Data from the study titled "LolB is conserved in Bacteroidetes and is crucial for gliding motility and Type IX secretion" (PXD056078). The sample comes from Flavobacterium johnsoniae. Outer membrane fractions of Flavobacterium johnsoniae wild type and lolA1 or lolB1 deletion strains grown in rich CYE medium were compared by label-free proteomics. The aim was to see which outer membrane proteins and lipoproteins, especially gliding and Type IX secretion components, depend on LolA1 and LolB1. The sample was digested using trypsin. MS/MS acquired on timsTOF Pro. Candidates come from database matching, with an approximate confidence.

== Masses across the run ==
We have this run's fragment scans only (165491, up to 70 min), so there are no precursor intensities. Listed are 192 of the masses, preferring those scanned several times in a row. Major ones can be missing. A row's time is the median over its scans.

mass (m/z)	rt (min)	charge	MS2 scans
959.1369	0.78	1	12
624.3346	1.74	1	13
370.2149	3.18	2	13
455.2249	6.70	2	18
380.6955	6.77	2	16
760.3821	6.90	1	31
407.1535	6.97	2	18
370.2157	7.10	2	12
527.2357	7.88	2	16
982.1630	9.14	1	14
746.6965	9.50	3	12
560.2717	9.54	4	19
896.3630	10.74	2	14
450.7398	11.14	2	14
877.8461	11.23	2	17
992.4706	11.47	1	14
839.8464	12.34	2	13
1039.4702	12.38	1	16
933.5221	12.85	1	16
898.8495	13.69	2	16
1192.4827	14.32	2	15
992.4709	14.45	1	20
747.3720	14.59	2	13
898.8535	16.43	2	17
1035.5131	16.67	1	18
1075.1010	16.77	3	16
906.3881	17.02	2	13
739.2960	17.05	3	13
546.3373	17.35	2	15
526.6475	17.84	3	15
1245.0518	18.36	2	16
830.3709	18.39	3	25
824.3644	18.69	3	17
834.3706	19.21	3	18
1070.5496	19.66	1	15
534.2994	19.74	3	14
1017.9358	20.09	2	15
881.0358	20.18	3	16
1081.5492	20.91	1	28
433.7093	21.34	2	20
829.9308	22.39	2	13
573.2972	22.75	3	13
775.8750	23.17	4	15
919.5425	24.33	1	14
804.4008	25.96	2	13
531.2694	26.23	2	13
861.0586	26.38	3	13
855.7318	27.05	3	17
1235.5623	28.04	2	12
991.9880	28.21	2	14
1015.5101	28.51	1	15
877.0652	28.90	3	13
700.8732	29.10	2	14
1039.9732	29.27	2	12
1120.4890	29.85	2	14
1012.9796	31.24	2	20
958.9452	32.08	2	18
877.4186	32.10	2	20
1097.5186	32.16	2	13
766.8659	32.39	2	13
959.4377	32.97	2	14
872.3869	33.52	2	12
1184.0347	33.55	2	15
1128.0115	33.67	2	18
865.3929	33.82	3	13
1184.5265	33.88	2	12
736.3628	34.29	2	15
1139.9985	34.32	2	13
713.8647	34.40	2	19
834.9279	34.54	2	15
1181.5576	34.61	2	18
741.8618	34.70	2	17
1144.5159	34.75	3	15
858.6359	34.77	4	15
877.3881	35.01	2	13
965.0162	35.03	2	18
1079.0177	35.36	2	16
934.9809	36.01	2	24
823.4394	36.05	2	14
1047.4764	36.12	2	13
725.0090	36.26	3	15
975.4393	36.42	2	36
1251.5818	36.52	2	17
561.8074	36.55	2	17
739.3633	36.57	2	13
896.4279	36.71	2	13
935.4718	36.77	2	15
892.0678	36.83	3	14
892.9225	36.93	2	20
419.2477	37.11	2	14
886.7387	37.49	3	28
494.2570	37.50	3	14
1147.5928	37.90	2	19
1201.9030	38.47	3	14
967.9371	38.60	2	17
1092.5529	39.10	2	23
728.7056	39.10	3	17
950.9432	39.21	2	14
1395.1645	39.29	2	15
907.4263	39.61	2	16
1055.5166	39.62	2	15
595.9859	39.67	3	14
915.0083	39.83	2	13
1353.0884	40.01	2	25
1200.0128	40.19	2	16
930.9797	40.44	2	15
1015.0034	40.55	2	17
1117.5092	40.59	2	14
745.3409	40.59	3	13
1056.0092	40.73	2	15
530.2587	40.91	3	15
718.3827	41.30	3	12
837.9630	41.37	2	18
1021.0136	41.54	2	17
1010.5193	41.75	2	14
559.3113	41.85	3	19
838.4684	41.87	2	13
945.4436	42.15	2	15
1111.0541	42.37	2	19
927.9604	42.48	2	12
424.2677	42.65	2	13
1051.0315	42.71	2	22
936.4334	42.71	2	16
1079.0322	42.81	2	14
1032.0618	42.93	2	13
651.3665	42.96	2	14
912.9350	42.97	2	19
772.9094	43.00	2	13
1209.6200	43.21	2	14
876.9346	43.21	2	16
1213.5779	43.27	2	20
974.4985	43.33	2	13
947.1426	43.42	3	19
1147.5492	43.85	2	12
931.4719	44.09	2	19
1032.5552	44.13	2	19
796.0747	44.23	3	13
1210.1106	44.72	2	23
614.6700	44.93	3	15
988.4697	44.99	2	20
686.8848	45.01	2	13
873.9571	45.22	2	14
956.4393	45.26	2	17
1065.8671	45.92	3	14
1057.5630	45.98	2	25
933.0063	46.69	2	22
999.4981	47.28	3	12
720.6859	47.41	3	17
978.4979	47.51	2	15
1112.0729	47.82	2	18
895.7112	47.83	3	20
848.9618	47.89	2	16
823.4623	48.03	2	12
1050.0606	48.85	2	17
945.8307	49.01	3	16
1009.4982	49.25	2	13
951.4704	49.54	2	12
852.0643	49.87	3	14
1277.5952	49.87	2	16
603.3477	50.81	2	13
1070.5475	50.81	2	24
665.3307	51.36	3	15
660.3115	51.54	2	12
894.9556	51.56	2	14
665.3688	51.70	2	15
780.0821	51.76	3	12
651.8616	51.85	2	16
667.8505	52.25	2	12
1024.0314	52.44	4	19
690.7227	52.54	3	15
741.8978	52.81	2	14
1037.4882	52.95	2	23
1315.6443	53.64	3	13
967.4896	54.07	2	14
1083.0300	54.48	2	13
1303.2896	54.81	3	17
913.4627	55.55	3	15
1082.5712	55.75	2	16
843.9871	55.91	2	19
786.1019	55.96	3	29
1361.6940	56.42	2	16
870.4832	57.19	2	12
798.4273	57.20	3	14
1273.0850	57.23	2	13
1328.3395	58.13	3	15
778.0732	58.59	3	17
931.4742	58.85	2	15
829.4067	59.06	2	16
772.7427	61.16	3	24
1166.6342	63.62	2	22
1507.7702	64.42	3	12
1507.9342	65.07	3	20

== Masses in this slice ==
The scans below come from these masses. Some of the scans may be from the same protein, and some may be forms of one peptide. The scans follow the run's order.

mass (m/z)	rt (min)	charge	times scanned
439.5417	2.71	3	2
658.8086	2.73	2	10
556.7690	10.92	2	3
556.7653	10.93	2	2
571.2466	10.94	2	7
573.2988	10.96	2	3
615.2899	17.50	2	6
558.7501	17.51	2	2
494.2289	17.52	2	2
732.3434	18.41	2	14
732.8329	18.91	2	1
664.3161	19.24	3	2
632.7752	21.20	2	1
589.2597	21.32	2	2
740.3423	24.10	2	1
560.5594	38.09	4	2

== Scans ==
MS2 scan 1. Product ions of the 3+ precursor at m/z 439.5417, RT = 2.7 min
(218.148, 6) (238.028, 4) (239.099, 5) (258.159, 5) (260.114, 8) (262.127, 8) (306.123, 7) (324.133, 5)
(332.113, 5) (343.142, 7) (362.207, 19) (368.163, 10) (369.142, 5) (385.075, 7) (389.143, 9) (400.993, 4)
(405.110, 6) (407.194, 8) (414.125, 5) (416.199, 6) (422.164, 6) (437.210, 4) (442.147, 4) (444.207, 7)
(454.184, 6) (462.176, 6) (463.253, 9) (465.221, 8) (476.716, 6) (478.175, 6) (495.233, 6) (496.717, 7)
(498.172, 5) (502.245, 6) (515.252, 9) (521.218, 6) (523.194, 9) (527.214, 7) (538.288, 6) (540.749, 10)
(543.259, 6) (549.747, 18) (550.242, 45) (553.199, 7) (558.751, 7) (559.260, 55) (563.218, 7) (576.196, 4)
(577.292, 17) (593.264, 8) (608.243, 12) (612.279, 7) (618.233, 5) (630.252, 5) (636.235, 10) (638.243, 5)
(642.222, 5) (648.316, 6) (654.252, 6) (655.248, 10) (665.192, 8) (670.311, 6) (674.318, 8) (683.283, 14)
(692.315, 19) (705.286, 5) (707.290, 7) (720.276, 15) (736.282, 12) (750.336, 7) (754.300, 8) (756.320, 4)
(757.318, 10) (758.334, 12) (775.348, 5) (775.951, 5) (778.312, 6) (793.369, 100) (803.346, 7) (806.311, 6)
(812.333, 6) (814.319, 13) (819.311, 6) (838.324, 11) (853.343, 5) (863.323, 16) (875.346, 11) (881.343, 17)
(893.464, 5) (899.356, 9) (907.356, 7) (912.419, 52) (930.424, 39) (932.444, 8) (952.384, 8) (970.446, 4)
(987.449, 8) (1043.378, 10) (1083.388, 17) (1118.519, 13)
Fragment matches: 218.148 = y(2) +AK | 362.207 = y(4) +GS | 463.253 = y(5) +T | 577.292 = y(6) +N | 692.315 = y(7) +D | 793.369 = y(8) +T | 930.424 = y(9) +H | 987.449 = y(10) +G | 558.751 = y(11)^2+ +E | 550.242 = b(11)^2+ | 674.318 = y(7)-H2O | 775.348 = y(8)-H2O | 912.419 = y(9)-H2O | 549.747 = y(11)-H2O^2+ | 324.133 = internal EGH
ID: SIEGHTDNTGSAK
Probability: 99%
Lower-ranked matches: n/a

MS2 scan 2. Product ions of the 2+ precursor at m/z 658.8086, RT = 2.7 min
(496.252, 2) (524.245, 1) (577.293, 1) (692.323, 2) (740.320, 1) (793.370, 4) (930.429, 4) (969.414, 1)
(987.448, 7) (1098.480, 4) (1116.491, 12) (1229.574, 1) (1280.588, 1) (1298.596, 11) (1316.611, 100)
Same neutral mass as scan 1, at another charge and at about the same time. Recurring here: scan 1's y(6), y(7), y(8), y(9) and y(10).
Fragment matches: 577.293 = y(6) | 692.323 = y(7) +D | 793.370 = y(8) +T | 930.429 = y(9) +H | 987.448 = y(10) +G | 1116.491 = y(11) +E | 1229.574 = y(12) +I | 524.245 = b(5) | 740.320 = b(7) +TD | 1098.480 = y(11)-H2O | 496.252 = a(5) | 1316.611 = prec
ID: SIEGHTDNTGSAK
Probability: 99%
Lower-ranked matches: n/a

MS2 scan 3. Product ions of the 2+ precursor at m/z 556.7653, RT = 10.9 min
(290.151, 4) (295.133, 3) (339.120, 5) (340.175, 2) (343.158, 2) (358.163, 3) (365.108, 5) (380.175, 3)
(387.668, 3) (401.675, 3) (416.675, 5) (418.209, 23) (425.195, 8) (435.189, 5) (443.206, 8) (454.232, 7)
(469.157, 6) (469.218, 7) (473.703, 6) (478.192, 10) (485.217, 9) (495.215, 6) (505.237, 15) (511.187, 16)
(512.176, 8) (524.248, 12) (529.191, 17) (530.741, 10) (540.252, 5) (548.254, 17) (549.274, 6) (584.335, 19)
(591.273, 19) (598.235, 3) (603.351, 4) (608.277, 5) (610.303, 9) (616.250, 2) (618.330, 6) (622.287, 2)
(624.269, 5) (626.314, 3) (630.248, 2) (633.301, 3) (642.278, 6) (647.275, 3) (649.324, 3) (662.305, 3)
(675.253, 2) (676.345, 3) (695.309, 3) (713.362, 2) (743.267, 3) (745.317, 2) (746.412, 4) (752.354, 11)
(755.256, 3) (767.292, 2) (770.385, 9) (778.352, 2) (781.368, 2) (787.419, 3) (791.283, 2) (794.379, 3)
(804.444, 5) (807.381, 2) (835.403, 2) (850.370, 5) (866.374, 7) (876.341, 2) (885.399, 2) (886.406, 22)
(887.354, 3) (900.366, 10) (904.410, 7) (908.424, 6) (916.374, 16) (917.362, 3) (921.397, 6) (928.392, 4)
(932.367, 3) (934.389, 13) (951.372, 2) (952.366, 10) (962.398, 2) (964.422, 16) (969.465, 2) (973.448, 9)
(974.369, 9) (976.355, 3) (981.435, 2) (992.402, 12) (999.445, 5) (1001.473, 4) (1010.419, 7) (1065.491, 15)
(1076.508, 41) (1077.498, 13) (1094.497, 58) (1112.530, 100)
Fragment matches: 290.151 = y(2) +DR | 418.209 = y(3) +Q | 505.237 = y(4) +S | 618.330 = y(5) +L | 746.412 = y(6) +K | 885.399 = y(7) +D[+23.9581] | 443.206 = y(7)^2+ | 999.445 = y(8) +N | 495.215 = b(4) | 981.435 = y(8)-H2O | 478.192 = b(4)-NH3 | 591.273 = b(5)-NH3 | 921.397 = b(8)-NH3 | 339.120 = a(3) | 548.254 = prec-NH3^2+ | 1112.530 = prec
ID: INDKLSQDR, carrying an aluminium ion in place of three protons (+23.958 Da) at an undetermined site
Probability: 90%
Lower-ranked matches: n/a

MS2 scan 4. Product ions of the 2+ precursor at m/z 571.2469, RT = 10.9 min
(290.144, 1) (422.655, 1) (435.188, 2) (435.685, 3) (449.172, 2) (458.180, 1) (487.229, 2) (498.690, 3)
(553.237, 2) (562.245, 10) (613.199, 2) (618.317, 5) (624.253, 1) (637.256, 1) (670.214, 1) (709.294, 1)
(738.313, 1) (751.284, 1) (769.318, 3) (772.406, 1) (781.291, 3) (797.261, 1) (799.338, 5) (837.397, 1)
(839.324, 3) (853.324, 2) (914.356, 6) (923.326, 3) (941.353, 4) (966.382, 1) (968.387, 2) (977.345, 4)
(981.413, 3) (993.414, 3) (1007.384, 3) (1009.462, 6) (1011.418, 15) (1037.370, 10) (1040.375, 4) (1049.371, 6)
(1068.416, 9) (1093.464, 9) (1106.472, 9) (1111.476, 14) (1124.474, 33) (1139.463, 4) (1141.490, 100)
Fragment matches: 290.144 = y(2) +DR | 618.317 = y(5) +LSQ | 914.356 = y(7) +D[+52.9115]K | 637.256 = b(5) | 487.229 = y(4)-H2O | 449.172 = y(7)-NH3^2+ | 562.245 = prec-H2O^2+
ID: INDKLSQDR and an iron(III) ion in place of three protons (+52.911 Da), position not fixed by the fragments
Probability: 40%
Lower-ranked matches: n/a

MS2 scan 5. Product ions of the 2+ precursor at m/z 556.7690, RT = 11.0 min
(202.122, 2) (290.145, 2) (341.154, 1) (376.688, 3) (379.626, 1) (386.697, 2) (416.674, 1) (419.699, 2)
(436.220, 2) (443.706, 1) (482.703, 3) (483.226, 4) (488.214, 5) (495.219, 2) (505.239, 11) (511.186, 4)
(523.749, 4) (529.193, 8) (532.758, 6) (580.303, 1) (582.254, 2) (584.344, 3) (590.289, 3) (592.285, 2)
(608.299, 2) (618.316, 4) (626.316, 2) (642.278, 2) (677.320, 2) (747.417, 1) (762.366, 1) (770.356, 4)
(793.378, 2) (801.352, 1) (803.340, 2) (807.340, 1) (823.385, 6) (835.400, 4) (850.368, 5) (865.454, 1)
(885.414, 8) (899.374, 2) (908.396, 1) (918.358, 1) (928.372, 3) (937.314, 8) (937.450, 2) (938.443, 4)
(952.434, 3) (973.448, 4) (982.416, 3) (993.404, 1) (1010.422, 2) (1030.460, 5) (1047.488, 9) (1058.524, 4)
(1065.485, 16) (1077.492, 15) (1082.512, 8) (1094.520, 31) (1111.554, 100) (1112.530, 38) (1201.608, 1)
Fragment matches: 290.145 = y(2) +DR | 505.239 = y(4) +SQ | 618.316 = y(5) +L | 885.414 = y(7) +D[+23.9581]K | 495.219 = b(4) | 608.299 = b(5) +L | 823.385 = b(7) +SQ | 488.214 = y(4)-NH3 | 982.416 = y(8)-NH3 | 590.289 = b(5)-H2O | 677.320 = b(6)-H2O | 580.303 = a(5) | 1112.530 = prec
ID: INDKLSQDR with an aluminium ion in place of three protons (+23.958 Da); the site is not settled
Probability: 40%
Lower-ranked matches: n/a

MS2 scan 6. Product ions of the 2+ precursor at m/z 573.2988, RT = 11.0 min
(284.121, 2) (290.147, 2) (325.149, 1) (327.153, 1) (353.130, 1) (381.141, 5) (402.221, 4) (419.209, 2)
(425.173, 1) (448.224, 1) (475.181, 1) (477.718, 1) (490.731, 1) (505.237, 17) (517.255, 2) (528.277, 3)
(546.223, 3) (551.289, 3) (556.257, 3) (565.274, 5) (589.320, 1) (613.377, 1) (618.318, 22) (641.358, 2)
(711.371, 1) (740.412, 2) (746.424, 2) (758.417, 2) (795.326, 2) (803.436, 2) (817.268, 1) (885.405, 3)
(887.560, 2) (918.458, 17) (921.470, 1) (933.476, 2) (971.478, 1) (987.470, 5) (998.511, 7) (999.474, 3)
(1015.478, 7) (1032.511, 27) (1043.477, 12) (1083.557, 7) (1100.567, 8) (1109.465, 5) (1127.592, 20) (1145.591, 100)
Compared with scan 3, this peptide measures about 33.07 Da heavier. The peaks in common include that scan's y(2), y(4) and y(5). Shifted by that mass: scan 3's b(4) to 528.277, y(7) to 918.458, y(8) to 1032.511.
Fragment matches: 290.147 = y(2) +DR | 505.237 = y(4) +SQ | 618.318 = y(5) +L | 803.436 = y(6) +K[+57.0215] | 402.221 = y(6)^2+ | 918.458 = y(7) +D | 1032.511 = y(8) +N | 528.277 = b(4) | 641.358 = b(5) +L | 971.478 = b(8) +SQD | 1015.478 = y(8)-NH3 | 325.149 = b(3)-H2O | 711.371 = b(6)-NH3 | 1145.591 = prec
ID: INDK[+57.0215]LSQDR
Probability: 75%
Lower-ranked matches: n/a

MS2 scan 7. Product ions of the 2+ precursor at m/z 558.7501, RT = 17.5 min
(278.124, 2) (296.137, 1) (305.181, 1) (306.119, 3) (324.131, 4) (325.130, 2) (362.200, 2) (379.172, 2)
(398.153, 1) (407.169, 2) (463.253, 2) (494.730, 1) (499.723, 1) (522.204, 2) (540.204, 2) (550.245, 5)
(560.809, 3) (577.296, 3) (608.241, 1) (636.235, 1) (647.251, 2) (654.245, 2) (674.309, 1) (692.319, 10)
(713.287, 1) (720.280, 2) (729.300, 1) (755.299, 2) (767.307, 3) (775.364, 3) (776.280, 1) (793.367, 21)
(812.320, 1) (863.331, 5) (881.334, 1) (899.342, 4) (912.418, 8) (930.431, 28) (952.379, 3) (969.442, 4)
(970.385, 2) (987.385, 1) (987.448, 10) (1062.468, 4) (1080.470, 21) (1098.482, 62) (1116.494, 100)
Compared with scan 2, the neutral mass is about 200.12 Da lighter. The peaks in common include that scan's y(6), y(7), y(8), y(9) and y(10). Shifted by that mass: that scan's b(5) to 324.131 (b(3) here), b(7) to 540.204 (b(5) here).
Fragment matches: 305.181 = y(3) +SAK | 362.200 = y(4) +G | 463.253 = y(5) +T | 577.296 = y(6) +N | 692.319 = y(7) +D | 793.367 = y(8) +T | 930.431 = y(9) +H | 987.448 = y(10) +G | 324.131 = b(3) +EGH | 540.204 = b(5) +TD | 654.245 = b(6) +N | 755.299 = b(7) +T | 812.320 = b(8) +G | 899.342 = b(9) +S | 970.385 = b(10) +A | 674.309 = y(7)-H2O | 775.364 = y(8)-H2O | 912.418 = y(9)-H2O | 969.442 = y(10)-H2O | 306.119 = b(3)-H2O | 407.169 = b(4)-H2O | 522.204 = b(5)-H2O | 636.235 = b(6)-H2O | 398.153 = b(8)-NH3^2+ | 881.334 = b(9)-H2O | 952.379 = b(10)-H2O | 296.137 = a(3) | 550.245 = prec-NH3^2+ | 1116.494 = prec
ID: EGHTDNTGSAK
Probability: 99%
Lower-ranked matches: n/a

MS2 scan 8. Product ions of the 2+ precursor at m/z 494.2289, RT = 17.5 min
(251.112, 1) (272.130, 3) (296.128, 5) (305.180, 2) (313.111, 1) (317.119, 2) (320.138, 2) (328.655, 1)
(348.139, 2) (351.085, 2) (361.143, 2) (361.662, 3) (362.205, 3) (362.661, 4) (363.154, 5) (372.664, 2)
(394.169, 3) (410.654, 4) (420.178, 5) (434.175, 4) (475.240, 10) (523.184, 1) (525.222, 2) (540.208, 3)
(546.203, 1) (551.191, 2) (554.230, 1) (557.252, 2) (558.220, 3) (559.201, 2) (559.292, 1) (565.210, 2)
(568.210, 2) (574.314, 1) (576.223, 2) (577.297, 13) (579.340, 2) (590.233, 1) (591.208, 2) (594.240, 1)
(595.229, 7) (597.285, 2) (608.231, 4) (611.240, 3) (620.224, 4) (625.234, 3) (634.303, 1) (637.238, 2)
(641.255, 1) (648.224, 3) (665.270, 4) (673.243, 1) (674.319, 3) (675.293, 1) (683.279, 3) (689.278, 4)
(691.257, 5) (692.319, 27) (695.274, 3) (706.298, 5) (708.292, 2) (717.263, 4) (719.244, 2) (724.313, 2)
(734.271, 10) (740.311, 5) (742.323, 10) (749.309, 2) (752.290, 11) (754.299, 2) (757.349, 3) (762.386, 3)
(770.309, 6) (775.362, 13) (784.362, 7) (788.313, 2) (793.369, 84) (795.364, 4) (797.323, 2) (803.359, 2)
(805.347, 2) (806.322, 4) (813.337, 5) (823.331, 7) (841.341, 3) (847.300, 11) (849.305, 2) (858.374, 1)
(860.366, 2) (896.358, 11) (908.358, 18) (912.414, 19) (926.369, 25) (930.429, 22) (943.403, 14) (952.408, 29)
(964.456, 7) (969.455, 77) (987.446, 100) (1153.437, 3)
Compared with scan 7, this peptide measures about 129.04 Da lighter. Recurring here: scan 7's y(3), y(4), y(6), y(7), y(8) and y(9). Shifted by that mass: that scan's b(8) to 683.279 (b(7) here), b(9) to 770.309 (b(8) here), b(10) to 841.341 (b(9) here).
Fragment matches: 305.180 = y(3) +SAK | 362.205 = y(4) +G | 577.297 = y(6) +NT | 692.319 = y(7) +D | 793.369 = y(8) +T | 930.429 = y(9) +H | 683.279 = b(7) | 770.309 = b(8) +S | 841.341 = b(9) +A | 559.292 = y(6)-H2O | 674.319 = y(7)-H2O | 675.293 = y(7)-NH3 | 775.362 = y(8)-H2O | 912.414 = y(9)-H2O | 608.231 = b(6)-H2O | 665.270 = b(7)-H2O | 752.290 = b(8)-H2O | 823.331 = b(9)-H2O | 987.446 = prec
ID: GHTDNTGSAK
Probability: 99%
Lower-ranked matches: n/a

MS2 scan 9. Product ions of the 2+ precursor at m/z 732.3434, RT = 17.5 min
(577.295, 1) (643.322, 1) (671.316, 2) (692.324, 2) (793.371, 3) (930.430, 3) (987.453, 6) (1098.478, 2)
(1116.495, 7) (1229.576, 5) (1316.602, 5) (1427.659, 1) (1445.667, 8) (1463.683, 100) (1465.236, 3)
Against scan 1, the neutral mass is about 147.07 Da heavier. The peaks in common include that scan's y(6), y(7), y(8), y(9) and y(10).
Fragment matches: 577.295 = y(6) | 692.324 = y(7) +D | 793.371 = y(8) +T | 930.430 = y(9) +H | 987.453 = y(10) +G | 1116.495 = y(11) +E | 1229.576 = y(12) +I | 1316.602 = y(13) +S | 671.316 = b(6) | 1098.478 = y(11)-H2O | 643.322 = a(6) | 1463.683 = prec
ID: FSIEGHTDNTGSAK
Probability: 99%
Lower-ranked matches: n/a

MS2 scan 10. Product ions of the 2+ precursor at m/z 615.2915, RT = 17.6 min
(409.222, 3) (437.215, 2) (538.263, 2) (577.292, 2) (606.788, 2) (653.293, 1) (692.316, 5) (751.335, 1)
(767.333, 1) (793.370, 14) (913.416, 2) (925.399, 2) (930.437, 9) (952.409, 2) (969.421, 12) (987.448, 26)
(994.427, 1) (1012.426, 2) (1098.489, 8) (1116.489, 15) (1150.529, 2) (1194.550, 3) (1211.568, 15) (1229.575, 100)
Against scan 2, this peptide measures about 87.03 Da lighter. Shared peaks include scan 2's y(6), y(7), y(8), y(9), y(10) and y(11). Shifted by that mass: scan 2's b(5) to 437.215 (b(4) here), b(7) to 653.293 (b(6) here).
Fragment matches: 577.292 = y(6) | 692.316 = y(7) +D | 793.370 = y(8) +T | 930.437 = y(9) +H | 987.448 = y(10) +G | 1116.489 = y(11) +E | 437.215 = b(4) | 538.263 = b(5) +T | 653.293 = b(6) +D | 767.333 = b(7) +N | 925.399 = b(9) +TG | 1012.426 = b(10) +S | 913.416 = y(9)-NH3 | 1098.489 = y(11)-H2O | 994.427 = b(10)-H2O | 409.222 = a(4) | 606.788 = prec-NH3^2+ | 1229.575 = prec
ID: IEGHTDNTGSAK
Probability: 99%
Lower-ranked matches: n/a

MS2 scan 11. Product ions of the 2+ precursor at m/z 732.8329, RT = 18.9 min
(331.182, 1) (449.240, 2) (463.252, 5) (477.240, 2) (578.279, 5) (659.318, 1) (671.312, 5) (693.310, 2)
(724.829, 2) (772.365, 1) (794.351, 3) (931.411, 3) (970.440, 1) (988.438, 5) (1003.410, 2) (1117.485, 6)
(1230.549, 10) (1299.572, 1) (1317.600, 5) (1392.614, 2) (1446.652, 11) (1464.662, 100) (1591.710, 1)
Relative to scan 9, the neutral mass is about 0.98 Da heavier. The peaks in common include scan 9's b(6). Moved by the same mass: that scan's y(6) to 578.279, y(7) to 693.310, y(8) to 794.351, y(9) to 931.411, y(10) to 988.438.
Fragment matches: 463.252 = y(5) | 578.279 = y(6) +N[+0.9840] | 693.310 = y(7) +D | 794.351 = y(8) +T | 931.411 = y(9) +H | 988.438 = y(10) +G | 1117.485 = y(11) +E | 1230.549 = y(12) +I | 1317.600 = y(13) +S | 477.240 = b(4) | 671.312 = b(6) +GH | 772.365 = b(7) +T | 970.440 = y(10)-H2O | 1299.572 = y(13)-H2O | 449.240 = a(4) | 1464.662 = prec
ID: FSIEGHTDN[+0.9840]TGSAK
Probability: 98%
Lower-ranked matches: n/a

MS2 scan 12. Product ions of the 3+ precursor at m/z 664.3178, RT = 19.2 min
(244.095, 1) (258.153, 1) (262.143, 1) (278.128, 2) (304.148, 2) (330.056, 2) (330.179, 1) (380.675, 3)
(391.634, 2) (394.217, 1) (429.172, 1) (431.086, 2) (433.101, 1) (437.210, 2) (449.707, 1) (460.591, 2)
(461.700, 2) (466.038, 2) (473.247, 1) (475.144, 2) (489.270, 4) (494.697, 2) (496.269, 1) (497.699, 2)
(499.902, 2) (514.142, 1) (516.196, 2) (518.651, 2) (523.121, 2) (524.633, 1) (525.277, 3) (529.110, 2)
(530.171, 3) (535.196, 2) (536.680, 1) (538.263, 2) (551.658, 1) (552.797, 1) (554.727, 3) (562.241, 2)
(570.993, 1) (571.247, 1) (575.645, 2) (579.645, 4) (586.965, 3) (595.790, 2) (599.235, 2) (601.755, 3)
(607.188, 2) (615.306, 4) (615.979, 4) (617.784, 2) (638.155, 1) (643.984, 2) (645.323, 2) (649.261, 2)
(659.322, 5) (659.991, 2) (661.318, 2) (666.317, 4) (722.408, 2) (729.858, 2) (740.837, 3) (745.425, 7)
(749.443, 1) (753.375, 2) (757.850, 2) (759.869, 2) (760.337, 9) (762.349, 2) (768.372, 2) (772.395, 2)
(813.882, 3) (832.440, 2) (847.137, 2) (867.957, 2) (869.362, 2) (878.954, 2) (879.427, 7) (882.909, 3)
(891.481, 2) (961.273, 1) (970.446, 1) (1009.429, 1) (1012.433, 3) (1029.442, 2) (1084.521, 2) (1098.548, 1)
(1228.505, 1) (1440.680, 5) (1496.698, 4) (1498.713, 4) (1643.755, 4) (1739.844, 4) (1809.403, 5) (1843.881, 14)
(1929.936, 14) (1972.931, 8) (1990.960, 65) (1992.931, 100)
Fragment matches: 262.143 = y(2) +DK | 489.270 = y(4) +IN | 745.425 = y(6) +AK[+57.0215] | 832.440 = y(7) +S | 757.850 = y(14)^2+ | 1643.755 = y(15) +E | 1843.881 = y(17) +SI | 1440.680 = y(13)-NH3 | 1496.698 = y(14)-H2O | 813.882 = y(15)-NH3^2+ | 1739.844 = y(16)-NH3 | 330.179 = b(3)-H2O | 869.362 = b(8)-H2O | 571.247 = b(11)-H2O^2+ | 1228.505 = b(12)-H2O | 1990.960 = prec
ID: FSIEGHTDNTGSAK[+57.0215]INDK
Probability: 35%
Lower-ranked matches: n/a

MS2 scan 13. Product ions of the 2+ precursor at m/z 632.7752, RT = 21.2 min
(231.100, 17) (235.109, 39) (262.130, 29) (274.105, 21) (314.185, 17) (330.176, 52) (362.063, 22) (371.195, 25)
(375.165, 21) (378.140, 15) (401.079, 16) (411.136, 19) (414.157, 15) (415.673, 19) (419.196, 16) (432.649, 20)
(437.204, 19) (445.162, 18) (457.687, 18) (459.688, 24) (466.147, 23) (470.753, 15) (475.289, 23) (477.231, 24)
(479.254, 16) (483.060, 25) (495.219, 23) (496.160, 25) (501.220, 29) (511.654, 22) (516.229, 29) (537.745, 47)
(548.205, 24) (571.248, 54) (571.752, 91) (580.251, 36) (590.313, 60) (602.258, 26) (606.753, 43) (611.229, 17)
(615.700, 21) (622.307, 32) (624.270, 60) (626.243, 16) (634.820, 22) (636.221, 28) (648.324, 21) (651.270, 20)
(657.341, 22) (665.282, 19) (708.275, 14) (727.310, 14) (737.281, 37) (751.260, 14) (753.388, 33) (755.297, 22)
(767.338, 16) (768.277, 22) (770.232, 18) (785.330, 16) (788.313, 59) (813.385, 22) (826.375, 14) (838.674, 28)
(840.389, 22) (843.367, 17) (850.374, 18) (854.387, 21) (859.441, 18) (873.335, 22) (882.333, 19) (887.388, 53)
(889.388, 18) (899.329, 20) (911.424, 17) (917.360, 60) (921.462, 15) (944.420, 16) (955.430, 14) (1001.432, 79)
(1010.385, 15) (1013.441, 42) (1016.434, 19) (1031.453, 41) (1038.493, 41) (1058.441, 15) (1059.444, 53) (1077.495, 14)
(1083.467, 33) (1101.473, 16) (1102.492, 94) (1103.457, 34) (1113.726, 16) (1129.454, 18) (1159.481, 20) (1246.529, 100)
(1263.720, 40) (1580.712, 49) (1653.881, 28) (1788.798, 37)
Relative to scan 11, the neutral mass is about 200.12 Da lighter. Recurring here: scan 11's b(4). Moved by the same mass: scan 11's y(10) to 788.313 (y(8) here), y(11) to 917.360 (y(9) here).
Fragment matches: 788.313 = y(8) | 917.360 = y(9) +E | 235.109 = b(2) +FS | 477.231 = b(4) +IE | 887.388 = b(8) | 1001.432 = b(9) +N | 501.220 = b(9)^2+ | 1102.492 = b(10) +T | 1159.481 = b(11) +G | 580.251 = b(11)^2+ | 330.176 = b(3)-H2O | 571.248 = b(11)-H2O^2+ | 571.752 = b(11)-NH3^2+ | 624.270 = prec-NH3^2+
ID: FSIEGHTDNTGS
Probability: 99%
Lower-ranked matches: n/a

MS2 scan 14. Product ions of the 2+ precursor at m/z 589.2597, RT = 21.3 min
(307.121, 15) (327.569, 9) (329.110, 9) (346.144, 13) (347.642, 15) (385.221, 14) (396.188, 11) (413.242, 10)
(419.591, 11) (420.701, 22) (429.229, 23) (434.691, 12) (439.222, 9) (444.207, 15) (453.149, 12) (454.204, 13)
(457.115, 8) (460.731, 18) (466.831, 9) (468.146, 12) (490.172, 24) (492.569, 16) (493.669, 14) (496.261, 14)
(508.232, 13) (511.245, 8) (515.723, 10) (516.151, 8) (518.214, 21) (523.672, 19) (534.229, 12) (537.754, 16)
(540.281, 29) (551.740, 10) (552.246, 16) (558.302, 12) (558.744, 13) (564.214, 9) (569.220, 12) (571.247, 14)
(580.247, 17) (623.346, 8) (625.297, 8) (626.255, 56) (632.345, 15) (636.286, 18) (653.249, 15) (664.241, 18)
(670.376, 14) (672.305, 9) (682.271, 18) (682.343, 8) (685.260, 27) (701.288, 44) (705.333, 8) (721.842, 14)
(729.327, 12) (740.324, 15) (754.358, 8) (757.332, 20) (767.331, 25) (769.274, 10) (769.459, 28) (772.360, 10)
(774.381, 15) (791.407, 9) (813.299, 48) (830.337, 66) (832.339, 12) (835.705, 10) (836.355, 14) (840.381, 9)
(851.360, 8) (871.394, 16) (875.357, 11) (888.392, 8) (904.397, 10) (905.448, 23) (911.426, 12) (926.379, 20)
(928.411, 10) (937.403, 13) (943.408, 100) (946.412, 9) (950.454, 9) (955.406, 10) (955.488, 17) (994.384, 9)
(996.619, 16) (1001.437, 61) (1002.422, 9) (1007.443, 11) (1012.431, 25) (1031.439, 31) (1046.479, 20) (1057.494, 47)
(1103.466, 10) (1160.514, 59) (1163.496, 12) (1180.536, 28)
Relative to scan 13, the neutral mass is about 87.03 Da lighter. The peaks in common include that scan's b(9). Shifted by that mass: that scan's y(8) to 701.288 (y(7) here), y(9) to 830.337 (y(8) here).
Fragment matches: 701.288 = y(7) | 830.337 = y(8) +E | 943.408 = y(9) +I | 515.723 = y(10)^2+ +S | 772.360 = b(7) | 444.207 = b(8)^2+ +D | 1001.437 = b(9) +N | 551.740 = b(10)^2+ +T | 490.172 = y(5)-NH3 | 626.255 = y(6)-H2O | 813.299 = y(8)-NH3 | 926.379 = y(9)-NH3 | 1012.431 = y(10)-H2O | 754.358 = b(7)-H2O | 580.247 = prec-H2O^2+
ID: FSIEGHTDNTG
Probability: 99%
Lower-ranked matches: n/a

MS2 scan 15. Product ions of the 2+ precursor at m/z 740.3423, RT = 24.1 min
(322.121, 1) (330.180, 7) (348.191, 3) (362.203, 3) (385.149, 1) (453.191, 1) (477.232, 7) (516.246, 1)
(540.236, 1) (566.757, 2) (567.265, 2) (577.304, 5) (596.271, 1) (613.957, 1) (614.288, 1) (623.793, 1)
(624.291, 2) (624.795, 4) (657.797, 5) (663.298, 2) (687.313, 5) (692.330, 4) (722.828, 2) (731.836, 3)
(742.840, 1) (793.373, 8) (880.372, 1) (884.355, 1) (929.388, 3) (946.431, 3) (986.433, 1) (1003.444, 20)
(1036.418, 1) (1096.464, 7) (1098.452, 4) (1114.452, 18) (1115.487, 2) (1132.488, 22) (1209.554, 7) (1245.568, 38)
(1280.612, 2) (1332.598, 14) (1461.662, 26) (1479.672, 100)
Against scan 9, the neutral mass is about 16.00 Da heavier. Shared peaks include that scan's y(6), y(7) and y(8). Shifted by that mass: scan 9's b(6) to 687.313, y(9) to 946.431, y(10) to 1003.444, y(11) to 1132.488, y(12) to 1245.568.
Fragment matches: 362.203 = y(4) | 577.304 = y(6) +NT | 692.330 = y(7) +D | 793.373 = y(8) +T | 946.431 = y(9) +H[+15.9949] | 1003.444 = y(10) +G | 1132.488 = y(11) +E | 566.757 = y(11)^2+ | 1245.568 = y(12) +I | 1332.598 = y(13) +S | 348.191 = b(3) +FSI | 477.232 = b(4) +E | 687.313 = b(6) +GH[+15.9949] | 929.388 = y(9)-NH3 | 986.433 = y(10)-NH3 | 614.288 = y(12)-H2O^2+ | 657.797 = y(13)-H2O^2+ | 330.180 = b(3)-H2O | 516.246 = b(5)-H2O | 731.836 = prec-NH3^2+ | 1479.672 = prec
ID: FSIEGH[+15.9949]TDNTGSAK
Probability: 90%
Lower-ranked matches: n/a

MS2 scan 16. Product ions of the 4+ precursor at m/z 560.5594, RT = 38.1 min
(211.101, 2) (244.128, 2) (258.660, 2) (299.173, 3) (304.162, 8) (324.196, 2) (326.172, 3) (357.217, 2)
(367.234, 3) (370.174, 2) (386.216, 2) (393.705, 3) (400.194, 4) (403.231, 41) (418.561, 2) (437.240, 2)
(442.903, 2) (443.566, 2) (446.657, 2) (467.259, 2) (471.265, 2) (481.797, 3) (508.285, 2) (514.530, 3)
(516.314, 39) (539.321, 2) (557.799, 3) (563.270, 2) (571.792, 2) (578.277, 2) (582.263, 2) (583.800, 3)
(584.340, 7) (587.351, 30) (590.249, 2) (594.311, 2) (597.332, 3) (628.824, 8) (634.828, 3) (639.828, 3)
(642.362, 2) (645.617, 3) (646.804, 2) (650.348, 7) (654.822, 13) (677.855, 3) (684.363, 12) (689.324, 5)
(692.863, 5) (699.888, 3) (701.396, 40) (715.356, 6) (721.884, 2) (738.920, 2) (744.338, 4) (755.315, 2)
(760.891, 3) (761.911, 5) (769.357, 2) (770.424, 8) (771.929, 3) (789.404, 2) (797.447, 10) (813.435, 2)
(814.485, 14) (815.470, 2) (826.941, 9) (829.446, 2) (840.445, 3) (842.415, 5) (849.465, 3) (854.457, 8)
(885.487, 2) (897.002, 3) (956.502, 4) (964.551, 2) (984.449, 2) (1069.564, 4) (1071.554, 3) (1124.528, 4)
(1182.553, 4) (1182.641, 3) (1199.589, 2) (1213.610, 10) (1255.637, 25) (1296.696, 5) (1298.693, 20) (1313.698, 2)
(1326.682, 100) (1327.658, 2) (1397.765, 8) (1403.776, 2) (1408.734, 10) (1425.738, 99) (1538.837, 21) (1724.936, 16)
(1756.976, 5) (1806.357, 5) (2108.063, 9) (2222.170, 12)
Fragment matches: 304.162 = y(2) +ER | 403.231 = y(3) +V | 516.314 = y(4) +L | 258.660 = y(4)^2+ | 587.351 = y(5) +A | 701.396 = y(6) +N | 814.485 = y(7) +L | 471.265 = b(4) | 584.340 = b(5) +L | 1255.637 = b(11) | 1326.682 = b(12) +A | 442.903 = b(12)^3+ | 1425.738 = b(13) +V | 1538.837 = b(14) +L | 826.941 = b(15)^2+ +N | 684.363 = y(6)-NH3 | 797.447 = y(7)-NH3 | 1408.734 = b(13)-NH3 | 244.128 = internal DK | 299.173 = internal LNA | 357.217 = internal DKL | 400.194 = internal QDR
ID: INDKLSQDRANAVLNALVER
Probability: 99%
Lower-ranked matches: n/a

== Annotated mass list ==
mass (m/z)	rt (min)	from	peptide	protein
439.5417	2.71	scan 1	SIEGHTDNTGSAK	OmpA/MotB domain protein (A5FM39)
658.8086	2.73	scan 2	SIEGHTDNTGSAK	OmpA/MotB domain protein (A5FM39)
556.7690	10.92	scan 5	INDKLSQDR with an aluminium ion in place of three protons (+23.958 Da); the site is not settled (only a guess)	OmpA/MotB domain protein (A5FM39), if the peptide is right
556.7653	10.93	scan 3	INDKLSQDR + an aluminium ion in place of three protons (+23.958 Da) (site open)	OmpA/MotB domain protein (A5FM39)
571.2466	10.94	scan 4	INDKLSQDR plus an iron(III) ion in place of three protons (+52.911 Da), site not determined (only a guess)	OmpA/MotB domain protein (A5FM39), if the peptide is right
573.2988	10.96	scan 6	INDK[+57.0215]LSQDR (uncertain)	OmpA/MotB domain protein (A5FM39), if the peptide is right
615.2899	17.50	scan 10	IEGHTDNTGSAK	OmpA/MotB domain protein (A5FM39)
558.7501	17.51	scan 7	EGHTDNTGSAK	OmpA/MotB domain protein (A5FM39)
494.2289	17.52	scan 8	GHTDNTGSAK	OmpA/MotB domain protein (A5FM39)
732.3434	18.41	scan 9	FSIEGHTDNTGSAK	OmpA/MotB domain protein (A5FM39)
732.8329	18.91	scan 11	FSIEGHTDN[+0.9840]TGSAK	OmpA/MotB domain protein (A5FM39)
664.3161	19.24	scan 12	FSIEGHTDNTGSAK[+57.0215]INDK (only a guess)	OmpA/MotB domain protein (A5FM39), if the peptide is right
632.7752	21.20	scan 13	FSIEGHTDNTGS	OmpA/MotB domain protein (A5FM39)
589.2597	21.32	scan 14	FSIEGHTDNTG	OmpA/MotB domain protein (A5FM39)
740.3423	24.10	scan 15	FSIEGH[+15.9949]TDNTGSAK	OmpA/MotB domain protein (A5FM39)
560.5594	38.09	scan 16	INDKLSQDRANAVLNALVER	OmpA/MotB domain protein (A5FM39)

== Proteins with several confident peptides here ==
- Scans 1, 2, 3, 7, 8, 9, 10, 11, 13, 14, 15 and 16: 9 peptides of OmpA/MotB domain protein (Fjoh_0697, A5FM39). These scans cover residues 408-441 of its 487 residues. Scans 4, 5, 6 and 12 may belong here too.